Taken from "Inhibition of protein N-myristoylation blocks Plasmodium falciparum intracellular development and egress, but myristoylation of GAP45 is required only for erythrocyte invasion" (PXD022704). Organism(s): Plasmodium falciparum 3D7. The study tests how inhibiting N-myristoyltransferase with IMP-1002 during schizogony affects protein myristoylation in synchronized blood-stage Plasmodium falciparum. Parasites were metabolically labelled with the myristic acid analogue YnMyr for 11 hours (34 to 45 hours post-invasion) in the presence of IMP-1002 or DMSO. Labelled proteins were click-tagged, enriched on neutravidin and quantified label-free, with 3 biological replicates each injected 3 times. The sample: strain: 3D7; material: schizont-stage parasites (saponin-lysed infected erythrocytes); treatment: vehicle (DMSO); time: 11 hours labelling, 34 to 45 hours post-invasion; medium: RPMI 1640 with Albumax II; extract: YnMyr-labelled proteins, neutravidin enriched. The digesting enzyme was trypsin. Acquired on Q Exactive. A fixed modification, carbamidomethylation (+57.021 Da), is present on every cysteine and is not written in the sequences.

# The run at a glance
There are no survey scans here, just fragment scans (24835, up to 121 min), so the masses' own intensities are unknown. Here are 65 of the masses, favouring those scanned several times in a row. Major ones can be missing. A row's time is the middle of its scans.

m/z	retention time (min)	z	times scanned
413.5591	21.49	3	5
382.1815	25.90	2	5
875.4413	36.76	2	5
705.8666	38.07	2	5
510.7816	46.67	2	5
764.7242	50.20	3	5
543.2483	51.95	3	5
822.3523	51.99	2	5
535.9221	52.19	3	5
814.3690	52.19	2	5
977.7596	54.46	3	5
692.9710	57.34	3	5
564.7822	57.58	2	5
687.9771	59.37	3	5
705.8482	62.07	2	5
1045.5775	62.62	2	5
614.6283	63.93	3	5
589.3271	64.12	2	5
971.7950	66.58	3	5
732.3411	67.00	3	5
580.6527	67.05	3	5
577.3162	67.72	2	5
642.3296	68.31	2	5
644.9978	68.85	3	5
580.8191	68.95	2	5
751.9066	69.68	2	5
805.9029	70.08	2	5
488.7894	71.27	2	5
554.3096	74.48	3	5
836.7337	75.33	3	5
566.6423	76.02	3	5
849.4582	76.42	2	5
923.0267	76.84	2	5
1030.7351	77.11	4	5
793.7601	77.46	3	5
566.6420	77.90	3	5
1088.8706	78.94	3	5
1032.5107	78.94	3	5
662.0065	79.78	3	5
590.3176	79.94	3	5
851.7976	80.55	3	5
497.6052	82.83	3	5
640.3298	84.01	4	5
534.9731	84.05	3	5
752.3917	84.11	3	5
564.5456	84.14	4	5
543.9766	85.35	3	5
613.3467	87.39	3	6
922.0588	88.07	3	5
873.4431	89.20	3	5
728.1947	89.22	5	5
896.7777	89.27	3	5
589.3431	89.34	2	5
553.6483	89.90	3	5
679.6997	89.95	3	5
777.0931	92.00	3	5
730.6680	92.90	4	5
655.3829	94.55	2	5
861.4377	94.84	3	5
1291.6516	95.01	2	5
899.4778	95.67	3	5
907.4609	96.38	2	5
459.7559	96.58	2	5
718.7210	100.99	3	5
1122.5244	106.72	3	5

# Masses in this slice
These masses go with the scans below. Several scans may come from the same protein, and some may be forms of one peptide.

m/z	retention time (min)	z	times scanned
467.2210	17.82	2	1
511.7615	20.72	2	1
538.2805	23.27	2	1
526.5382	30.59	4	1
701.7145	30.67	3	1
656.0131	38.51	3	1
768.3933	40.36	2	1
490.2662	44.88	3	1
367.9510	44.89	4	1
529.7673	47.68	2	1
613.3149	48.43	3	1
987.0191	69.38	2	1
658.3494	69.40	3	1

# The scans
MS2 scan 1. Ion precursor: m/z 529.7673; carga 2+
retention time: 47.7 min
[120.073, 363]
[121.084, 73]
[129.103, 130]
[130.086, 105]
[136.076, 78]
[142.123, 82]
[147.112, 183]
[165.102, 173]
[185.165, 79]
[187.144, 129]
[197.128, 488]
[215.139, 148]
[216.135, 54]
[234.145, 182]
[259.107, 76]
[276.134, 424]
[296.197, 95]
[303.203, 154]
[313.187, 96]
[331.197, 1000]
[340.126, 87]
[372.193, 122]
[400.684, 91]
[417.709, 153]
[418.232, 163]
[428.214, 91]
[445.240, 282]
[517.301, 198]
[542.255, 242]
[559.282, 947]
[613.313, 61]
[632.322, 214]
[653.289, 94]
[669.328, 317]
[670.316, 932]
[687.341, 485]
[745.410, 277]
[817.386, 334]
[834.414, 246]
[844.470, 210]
Call: (-17.03)-QIFQNNPSK
Confidence: confident
Lower-ranked matches: none
Marked peaks:
| m/z | ion |
|---|---|
| 129.103 | y1-H2O |
| 130.086 | y1-NH3 |
| 147.112 | y1 |
| 197.128 | a2 |
| 216.135 | y2-H2O |
| 234.145 | y2 |
| 276.134 | int FQ |
| 313.187 | y3-H2O |
| 331.197 | y3 |
| 372.193 | b3 |
| 417.709 | y7^2+ |
| 428.214 | y4-NH3 |
| 445.240 | y4 |
| 542.255 | y5-NH3 |
| 559.282 | y5 |
| 669.328 | y6-H2O |
| 670.316 | y6-NH3 |
| 687.341 | y6 |
| 817.386 | y7-NH3 |
| 834.414 | y7 |

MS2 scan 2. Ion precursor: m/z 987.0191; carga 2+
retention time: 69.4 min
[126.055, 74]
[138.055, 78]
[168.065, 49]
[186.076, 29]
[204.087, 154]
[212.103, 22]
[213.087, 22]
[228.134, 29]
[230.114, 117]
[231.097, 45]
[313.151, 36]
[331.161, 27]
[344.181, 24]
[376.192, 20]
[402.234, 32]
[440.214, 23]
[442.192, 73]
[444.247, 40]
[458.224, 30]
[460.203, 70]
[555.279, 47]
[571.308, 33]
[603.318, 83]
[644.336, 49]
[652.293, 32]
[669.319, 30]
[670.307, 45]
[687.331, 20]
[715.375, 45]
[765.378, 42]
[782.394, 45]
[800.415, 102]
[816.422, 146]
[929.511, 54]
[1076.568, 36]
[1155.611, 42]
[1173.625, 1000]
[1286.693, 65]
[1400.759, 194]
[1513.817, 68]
Call: TQTEINLPFITANQTGPK
Confidence: confident
Lower-ranked matches: none
Marked peaks:
| m/z | ion |
|---|---|
| 212.103 | b2-H2O |
| 213.087 | b2-NH3 |
| 228.134 | int IN |
| 230.114 | b2 |
| 231.097 | int TE |
| 313.151 | b3-H2O |
| 331.161 | b3 |
| 344.181 | int TEI |
| 402.234 | y4 |
| 442.192 | b4-H2O |
| 458.224 | int TEIN |
| 460.203 | b4 |
| 555.279 | b5-H2O |
| 644.336 | y6 |
| 669.319 | b6-H2O |
| 670.307 | b6-NH3 |
| 687.331 | b6 |
| 715.375 | y7 |
| 800.415 | b7 |
| 816.422 | y8 |
| 929.511 | y9 |
| 1076.568 | y10 |
| 1155.611 | y11-H2O |
| 1173.625 | y11 |
| 1400.759 | y13 |

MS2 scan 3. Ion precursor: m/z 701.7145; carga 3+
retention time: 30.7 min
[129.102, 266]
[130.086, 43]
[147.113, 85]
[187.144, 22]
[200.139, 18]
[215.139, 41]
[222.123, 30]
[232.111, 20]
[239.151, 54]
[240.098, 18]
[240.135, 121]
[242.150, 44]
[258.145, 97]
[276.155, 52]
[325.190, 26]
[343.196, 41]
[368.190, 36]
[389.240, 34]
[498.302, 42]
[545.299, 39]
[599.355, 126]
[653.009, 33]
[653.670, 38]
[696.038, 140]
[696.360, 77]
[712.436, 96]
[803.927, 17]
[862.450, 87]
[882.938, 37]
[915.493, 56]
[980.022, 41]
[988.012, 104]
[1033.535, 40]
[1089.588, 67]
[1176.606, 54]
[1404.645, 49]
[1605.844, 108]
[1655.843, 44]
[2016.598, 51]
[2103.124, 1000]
Call: KQQITIQSSGGLSKEEIEK
Confidence: confident
Lower-ranked matches: none
Marked peaks:
| m/z | ion |
|---|---|
| 129.102 | y1-H2O |
| 130.086 | y1-NH3 |
| 147.113 | y1 |
| 187.144 | int IT-CO |
| 215.139 | int IT |
| 239.151 | b2-H2O |
| 240.135 | b2-NH3 |
| 242.150 | int QI |
| 258.145 | y2-H2O |
| 276.155 | y2 |
| 325.190 | int QIT-H2O |
| 343.196 | int QIT |
| 368.190 | b3-NH3 |
| 389.240 | y3 |
| 498.302 | b4 |
| 545.299 | y10^2+ |
| 599.355 | b5 |
| 696.038 | prec-NH3^3+ |
| 696.360 | y13^2+ |
| 712.436 | b6 |
| 862.450 | y7 |
| 915.493 | y17-NH3^2+ |
| 988.012 | y18^2+ |
| 1089.588 | y10 |
| 1176.606 | y11 |
| 1605.844 | y15 |
| 2103.124 | prec |

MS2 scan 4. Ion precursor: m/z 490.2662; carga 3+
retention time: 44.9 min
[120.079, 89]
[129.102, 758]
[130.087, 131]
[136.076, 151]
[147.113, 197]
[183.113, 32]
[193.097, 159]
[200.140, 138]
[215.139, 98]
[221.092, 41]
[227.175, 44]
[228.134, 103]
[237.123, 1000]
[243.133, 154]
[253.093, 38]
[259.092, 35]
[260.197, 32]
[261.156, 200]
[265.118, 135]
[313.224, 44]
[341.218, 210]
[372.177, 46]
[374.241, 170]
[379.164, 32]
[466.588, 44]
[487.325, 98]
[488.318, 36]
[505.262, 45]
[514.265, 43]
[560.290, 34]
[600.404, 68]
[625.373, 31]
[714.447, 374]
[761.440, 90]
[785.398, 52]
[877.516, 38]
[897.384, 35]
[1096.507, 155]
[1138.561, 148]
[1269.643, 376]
Call: AKLEELCHDLLK
Confidence: confident
Lower-ranked matches: none
Marked peaks:
| m/z | ion |
|---|---|
| 129.102 | y1-H2O |
| 130.087 | y1-NH3 |
| 147.113 | y1 |
| 183.113 | b2-NH3 |
| 200.140 | b2 |
| 260.197 | y2 |
| 313.224 | b3 |
| 372.177 | int LEE |
| 466.588 | y11^3+ |
| 505.262 | y8-H2O^2+ |
| 514.265 | y8^2+ |
| 625.373 | y5 |
| 785.398 | y6 |
| 1096.507 | b9 |
| 1138.561 | y9-H2O |
| 1269.643 | y10 |

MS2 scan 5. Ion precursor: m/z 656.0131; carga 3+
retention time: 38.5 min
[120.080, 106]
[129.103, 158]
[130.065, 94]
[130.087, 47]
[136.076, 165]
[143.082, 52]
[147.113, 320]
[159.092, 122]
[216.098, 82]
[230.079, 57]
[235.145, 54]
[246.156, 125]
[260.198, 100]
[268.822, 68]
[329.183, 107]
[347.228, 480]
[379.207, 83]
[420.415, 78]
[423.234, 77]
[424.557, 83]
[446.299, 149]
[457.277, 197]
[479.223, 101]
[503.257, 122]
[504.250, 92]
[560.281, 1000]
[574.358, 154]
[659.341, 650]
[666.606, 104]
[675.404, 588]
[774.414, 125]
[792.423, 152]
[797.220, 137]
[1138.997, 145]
Call: KSQIFSTAADNQTQVSIK
Confidence: probable
Lower-ranked matches: none
Marked peaks:
| m/z | ion |
|---|---|
| 120.080 | imm F |
| 129.103 | y1-H2O |
| 130.087 | y1-NH3 |
| 143.082 | int AA |
| 147.113 | y1 |
| 216.098 | int SQ |
| 230.079 | int DN |
| 260.198 | y2 |
| 329.183 | int SQI |
| 347.228 | y3 |
| 423.234 | b8-H2O^2+ |
| 446.299 | y4 |
| 457.277 | b4 |
| 574.358 | y5 |
| 675.404 | y6 |
| 774.414 | b7-H2O |
| 792.423 | b7 |

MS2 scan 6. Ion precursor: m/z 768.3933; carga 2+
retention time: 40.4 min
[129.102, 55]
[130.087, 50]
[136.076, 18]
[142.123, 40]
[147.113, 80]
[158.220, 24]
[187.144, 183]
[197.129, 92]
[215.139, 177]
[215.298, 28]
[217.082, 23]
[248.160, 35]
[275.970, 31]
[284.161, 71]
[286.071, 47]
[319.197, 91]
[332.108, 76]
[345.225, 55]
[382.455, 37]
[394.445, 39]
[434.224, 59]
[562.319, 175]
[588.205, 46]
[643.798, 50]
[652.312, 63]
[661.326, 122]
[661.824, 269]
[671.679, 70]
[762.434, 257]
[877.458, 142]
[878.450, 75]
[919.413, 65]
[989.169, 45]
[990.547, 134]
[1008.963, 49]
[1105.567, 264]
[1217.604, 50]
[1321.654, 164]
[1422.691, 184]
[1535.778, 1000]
Call: LTSEDLDSIKDATK
Confidence: confident
Lower-ranked matches: none
Marked peaks:
| m/z | ion |
|---|---|
| 129.102 | y1-H2O |
| 130.087 | y1-NH3 |
| 147.113 | y1 |
| 187.144 | a2 |
| 197.129 | b2-H2O |
| 215.139 | b2 |
| 217.082 | int SE |
| 248.160 | y2 |
| 284.161 | b3-H2O |
| 319.197 | y3 |
| 332.108 | int SED |
| 434.224 | y4 |
| 562.319 | y5 |
| 652.312 | y12-H2O^2+ |
| 661.326 | y12^2+ |
| 762.434 | y7 |
| 877.458 | y8 |
| 990.547 | y9 |
| 1105.567 | y10 |
| 1217.604 | b11 |
| 1321.654 | y12 |
| 1422.691 | y13 |
| 1535.778 | prec |

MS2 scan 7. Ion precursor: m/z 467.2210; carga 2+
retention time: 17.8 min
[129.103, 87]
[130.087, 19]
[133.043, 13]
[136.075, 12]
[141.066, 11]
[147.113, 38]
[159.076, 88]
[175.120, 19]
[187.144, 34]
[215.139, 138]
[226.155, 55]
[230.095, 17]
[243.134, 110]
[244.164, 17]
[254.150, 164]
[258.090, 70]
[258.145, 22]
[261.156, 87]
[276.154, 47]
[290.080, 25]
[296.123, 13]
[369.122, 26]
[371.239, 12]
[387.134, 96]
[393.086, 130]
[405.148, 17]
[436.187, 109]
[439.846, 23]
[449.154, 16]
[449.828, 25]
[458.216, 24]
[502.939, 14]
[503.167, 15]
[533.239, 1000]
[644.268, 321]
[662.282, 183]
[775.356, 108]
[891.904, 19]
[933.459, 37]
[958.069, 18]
Call: GTIEPCEK
Confidence: confident
Lower-ranked matches: none
Marked peaks:
| m/z | ion |
|---|---|
| 129.103 | y1-H2O |
| 130.087 | y1-NH3 |
| 133.043 | imm C(cam) |
| 141.066 | b2-H2O |
| 147.113 | y1 |
| 159.076 | b2 |
| 187.144 | int TI-CO |
| 215.139 | int TI |
| 230.095 | int PC-CO |
| 243.134 | int IE |
| 244.164 | a3 |
| 254.150 | b3-H2O |
| 258.090 | int PC |
| 258.145 | y2-H2O |
| 276.154 | y2 |
| 290.080 | int CE |
| 369.122 | int EPC-H2O |
| 387.134 | int EPC |
| 436.187 | y3 |
| 458.216 | prec-H2O^2+ |
| 533.239 | y4 |
| 644.268 | y5-H2O |
| 662.282 | y5 |

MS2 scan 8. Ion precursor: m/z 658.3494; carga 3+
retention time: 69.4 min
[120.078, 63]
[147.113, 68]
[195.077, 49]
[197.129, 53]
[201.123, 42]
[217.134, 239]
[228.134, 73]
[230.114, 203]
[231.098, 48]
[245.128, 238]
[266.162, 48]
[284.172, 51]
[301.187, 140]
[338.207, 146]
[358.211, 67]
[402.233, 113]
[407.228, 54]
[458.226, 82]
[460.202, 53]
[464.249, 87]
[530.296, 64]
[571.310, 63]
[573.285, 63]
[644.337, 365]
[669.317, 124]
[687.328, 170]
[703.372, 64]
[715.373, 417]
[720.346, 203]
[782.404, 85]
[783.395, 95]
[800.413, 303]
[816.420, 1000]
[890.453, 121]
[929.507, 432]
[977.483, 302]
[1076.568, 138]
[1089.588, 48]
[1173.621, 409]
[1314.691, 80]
Same neutral mass as scan 2, at another charge and at about the same time. Shared peaks include that scan's b7, y4, y6, y7, y8, y9, y10 and y11.
Call: TQTEINLPFITANQTGPK
Confidence: confident
Lower-ranked matches: none
Marked peaks:
| m/z | ion |
|---|---|
| 120.078 | imm F |
| 147.113 | y1 |
| 217.134 | int PF-CO |
| 228.134 | int IN |
| 230.114 | b2 |
| 231.098 | int TE |
| 245.128 | int PF |
| 301.187 | y3 |
| 358.211 | int LPF |
| 402.233 | y4 |
| 458.226 | int TEIN |
| 460.202 | b4 |
| 530.296 | y5 |
| 573.285 | b5 |
| 644.337 | y6 |
| 669.317 | b6-H2O |
| 687.328 | b6 |
| 715.373 | y7 |
| 782.404 | b7-H2O |
| 783.395 | b7-NH3 |
| 800.413 | b7 |
| 816.420 | y8 |
| 929.507 | y9 |
| 1076.568 | y10 |
| 1173.621 | y11 |

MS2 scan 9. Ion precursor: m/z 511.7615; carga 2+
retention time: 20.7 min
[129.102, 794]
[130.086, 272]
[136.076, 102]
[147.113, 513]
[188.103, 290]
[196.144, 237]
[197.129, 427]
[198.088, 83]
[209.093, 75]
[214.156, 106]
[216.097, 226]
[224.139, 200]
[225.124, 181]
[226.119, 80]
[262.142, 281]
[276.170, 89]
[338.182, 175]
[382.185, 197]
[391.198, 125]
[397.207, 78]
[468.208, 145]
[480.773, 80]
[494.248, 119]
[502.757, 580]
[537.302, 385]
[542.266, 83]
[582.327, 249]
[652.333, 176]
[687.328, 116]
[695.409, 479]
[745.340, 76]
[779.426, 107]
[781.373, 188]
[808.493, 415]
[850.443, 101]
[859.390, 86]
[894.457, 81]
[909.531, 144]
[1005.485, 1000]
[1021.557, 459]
Call: QLEDFKDK
Confidence: confident
Lower-ranked matches: none
Marked peaks:
| m/z | ion |
|---|---|
| 129.102 | y1-H2O |
| 130.086 | y1-NH3 |
| 147.113 | y1 |
| 214.156 | a2 |
| 224.139 | b2-H2O |
| 225.124 | b2-NH3 |
| 262.142 | y2 |
| 382.185 | y6-H2O^2+ |
| 391.198 | y6^2+ |
| 468.208 | b4-H2O |
| 502.757 | prec-H2O^2+ |
| 537.302 | y4 |
| 652.333 | y5 |
| 781.373 | y6 |
| 859.390 | b7-NH3 |
| 894.457 | y7 |

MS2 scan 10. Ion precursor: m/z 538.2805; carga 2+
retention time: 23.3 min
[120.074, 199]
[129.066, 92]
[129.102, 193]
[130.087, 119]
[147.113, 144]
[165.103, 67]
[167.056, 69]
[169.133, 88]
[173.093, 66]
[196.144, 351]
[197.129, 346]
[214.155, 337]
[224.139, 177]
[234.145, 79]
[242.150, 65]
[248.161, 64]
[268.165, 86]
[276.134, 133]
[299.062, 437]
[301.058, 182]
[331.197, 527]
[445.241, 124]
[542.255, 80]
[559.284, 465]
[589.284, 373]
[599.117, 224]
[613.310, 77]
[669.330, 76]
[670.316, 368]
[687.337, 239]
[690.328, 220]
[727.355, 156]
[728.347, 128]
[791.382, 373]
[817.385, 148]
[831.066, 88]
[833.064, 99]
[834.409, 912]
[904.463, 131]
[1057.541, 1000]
Relative to scan 1, this peptide measures about 17.03 Da heavier. Shared peaks include scan 1's y1, y2, y3, y4, y5, y6 and y7.
Call: QIFQNNPSK
Confidence: confident
Lower-ranked matches: none
Marked peaks:
| m/z | ion |
|---|---|
| 129.102 | y1-H2O |
| 130.087 | y1-NH3 |
| 147.113 | y1 |
| 214.155 | a2 |
| 224.139 | b2-H2O |
| 234.145 | y2 |
| 242.150 | b2 |
| 276.134 | int FQ |
| 331.197 | y3 |
| 445.241 | y4 |
| 542.255 | y5-NH3 |
| 559.284 | y5 |
| 613.310 | b5-H2O |
| 669.330 | y6-H2O |
| 670.316 | y6-NH3 |
| 687.337 | y6 |
| 727.355 | b6-H2O |
| 817.385 | y7-NH3 |
| 834.409 | y7 |

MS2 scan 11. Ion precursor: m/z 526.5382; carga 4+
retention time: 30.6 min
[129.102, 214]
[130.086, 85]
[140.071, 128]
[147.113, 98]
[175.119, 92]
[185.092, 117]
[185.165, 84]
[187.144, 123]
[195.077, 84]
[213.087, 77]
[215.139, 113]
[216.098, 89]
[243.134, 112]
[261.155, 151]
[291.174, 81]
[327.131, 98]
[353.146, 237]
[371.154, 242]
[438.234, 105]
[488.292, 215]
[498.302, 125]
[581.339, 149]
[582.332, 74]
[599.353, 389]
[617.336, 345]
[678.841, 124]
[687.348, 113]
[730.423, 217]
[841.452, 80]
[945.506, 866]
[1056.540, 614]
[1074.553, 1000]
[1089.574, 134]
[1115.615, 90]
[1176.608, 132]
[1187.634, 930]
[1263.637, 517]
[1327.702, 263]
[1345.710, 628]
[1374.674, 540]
Same neutral mass as scan 3, in a different charge state and at about the same time. The peaks in common include that scan's b4, b5, y1, y10 and y11.
Call: KQQITIQSSGGLSKEEIEK
Confidence: probable
Lower-ranked matches: none
Marked peaks:
| m/z | ion |
|---|---|
| 129.102 | y1-H2O |
| 130.086 | y1-NH3 |
| 147.113 | y1 |
| 291.174 | b5-H2O^2+ |
| 498.302 | b4 |
| 581.339 | b5-H2O |
| 582.332 | b5-NH3 |
| 599.353 | b5 |
| 687.348 | y13-H2O^2+ |
| 1089.574 | y10 |
| 1176.608 | y11 |
| 1263.637 | y12 |
| 1374.674 | y13-NH3 |
Likely also present: ETGTLESQLEANKR, 3+, precursor 525.94. Ions: y1 175.119, y4 488.292, y5 617.336, y6 730.423, y8 945.506, y9 1074.553, y10 1187.634, y12 1345.710

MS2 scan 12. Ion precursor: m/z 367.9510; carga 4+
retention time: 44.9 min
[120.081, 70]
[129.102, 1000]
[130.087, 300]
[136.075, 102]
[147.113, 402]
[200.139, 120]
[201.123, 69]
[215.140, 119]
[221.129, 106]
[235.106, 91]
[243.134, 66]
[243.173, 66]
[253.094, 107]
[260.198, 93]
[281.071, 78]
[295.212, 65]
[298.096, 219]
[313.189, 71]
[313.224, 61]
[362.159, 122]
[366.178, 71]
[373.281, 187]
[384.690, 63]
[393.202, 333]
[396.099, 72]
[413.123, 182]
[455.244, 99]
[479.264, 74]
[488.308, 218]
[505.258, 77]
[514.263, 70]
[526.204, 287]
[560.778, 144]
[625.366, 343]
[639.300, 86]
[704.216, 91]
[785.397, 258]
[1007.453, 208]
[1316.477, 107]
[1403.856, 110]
Same neutral mass as scan 4, at another charge and at about the same time. The peaks in common include scan 4's b2, b3, y1, y2, y5, y6 and y8^2+.
Call: AKLEELCHDLLK
Confidence: confident
Lower-ranked matches: none
Marked peaks:
| m/z | ion |
|---|---|
| 129.102 | y1-H2O |
| 130.087 | y1-NH3 |
| 147.113 | y1 |
| 200.139 | b2 |
| 215.140 | int LE-CO |
| 243.134 | int LE |
| 243.173 | y2-NH3 |
| 253.094 | int HD |
| 260.198 | y2 |
| 295.212 | b3-H2O |
| 298.096 | int CH |
| 313.189 | y5^2+ |
| 313.224 | b3 |
| 366.178 | b9^3+ |
| 373.281 | y3 |
| 384.690 | y6-NH3^2+ |
| 393.202 | y6^2+ |
| 413.123 | int CHD |
| 479.264 | int HDLL |
| 488.308 | y4 |
| 505.258 | y8-H2O^2+ |
| 514.263 | y8^2+ |
| 526.204 | int LCHD |
| 625.366 | y5 |
| 785.397 | y6 |

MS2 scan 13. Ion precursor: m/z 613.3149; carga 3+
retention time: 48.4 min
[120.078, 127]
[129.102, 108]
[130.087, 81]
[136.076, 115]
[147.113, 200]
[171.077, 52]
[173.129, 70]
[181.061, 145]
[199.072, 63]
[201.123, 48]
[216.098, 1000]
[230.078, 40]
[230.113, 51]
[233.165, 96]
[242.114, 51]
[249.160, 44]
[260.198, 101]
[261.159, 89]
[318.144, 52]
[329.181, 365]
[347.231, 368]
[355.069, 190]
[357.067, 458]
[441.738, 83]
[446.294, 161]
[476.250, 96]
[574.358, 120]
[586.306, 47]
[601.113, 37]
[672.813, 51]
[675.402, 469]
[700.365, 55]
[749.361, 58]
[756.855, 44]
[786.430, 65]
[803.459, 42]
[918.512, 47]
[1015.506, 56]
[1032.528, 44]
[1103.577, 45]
Relative to scan 5, the neutral mass is about 128.09 Da lighter. Shared peaks include scan 5's y1, y2, y3, y4, y5 and y6. Moved by the same mass: that scan's b4 to 329.181 (b3 here).
Call: SQIFSTAADNQTQVSIK
Confidence: confident
Lower-ranked matches: none
Marked peaks:
| m/z | ion |
|---|---|
| 120.078 | imm F |
| 129.102 | y1-H2O |
| 130.087 | y1-NH3 |
| 147.113 | y1 |
| 173.129 | int SI-CO |
| 199.072 | b2-NH3 |
| 201.123 | int SI |
| 216.098 | b2 |
| 230.078 | int DN |
| 230.113 | int QT |
| 233.165 | int IF-CO |
| 260.198 | y2 |
| 261.159 | int IF |
| 329.181 | b3 |
| 347.231 | y3 |
| 446.294 | y4 |
| 476.250 | b4 |
| 574.358 | y5 |
| 675.402 | y6 |
| 786.430 | y7-NH3 |
| 803.459 | y7 |
| 1015.506 | y9-NH3 |
| 1032.528 | y9 |
| 1103.577 | y10 |

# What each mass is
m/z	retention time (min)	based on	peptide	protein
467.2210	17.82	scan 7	GTIEPCEK	Heat shock protein 70 (Q8II24)
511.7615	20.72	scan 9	QLEDFKDK	Heat shock protein 70 (Q8II24)
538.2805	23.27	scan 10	QIFQNNPSK	Heat shock protein 70 (Q8II24)
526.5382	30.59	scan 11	KQQITIQSSGGLSKEEIEK	Heat shock protein 70 (Q8II24)
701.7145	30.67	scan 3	KQQITIQSSGGLSKEEIEK	Heat shock protein 70 (Q8II24)
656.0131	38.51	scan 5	KSQIFSTAADNQTQVSIK	Heat shock protein 70 (Q8II24)
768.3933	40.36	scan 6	LTSEDLDSIKDATK	Heat shock protein 70 (Q8II24)
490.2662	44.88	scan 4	AKLEELCHDLLK	Heat shock protein 70 (Q8II24)
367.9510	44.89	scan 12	AKLEELCHDLLK	Heat shock protein 70 (Q8II24)
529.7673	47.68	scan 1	(-17.03)-QIFQNNPSK	Heat shock protein 70 (Q8II24)
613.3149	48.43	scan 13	SQIFSTAADNQTQVSIK	Heat shock protein 70 (Q8II24)
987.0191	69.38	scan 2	TQTEINLPFITANQTGPK	Heat shock protein 70 (Q8II24)
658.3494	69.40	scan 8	TQTEINLPFITANQTGPK	Heat shock protein 70 (Q8II24)

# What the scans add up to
- Scans 1, 2, 3, 4, 5, 6, 7, 8, 9, 10, 11, 12 and 13: 9 peptides of Heat shock protein 70 (PF3D7_1134000, Q8II24). These scans cover residues 311-328, 337-356, 389-397, 456-473, 530-548, 583-590 and 610-623 of its 663 residues.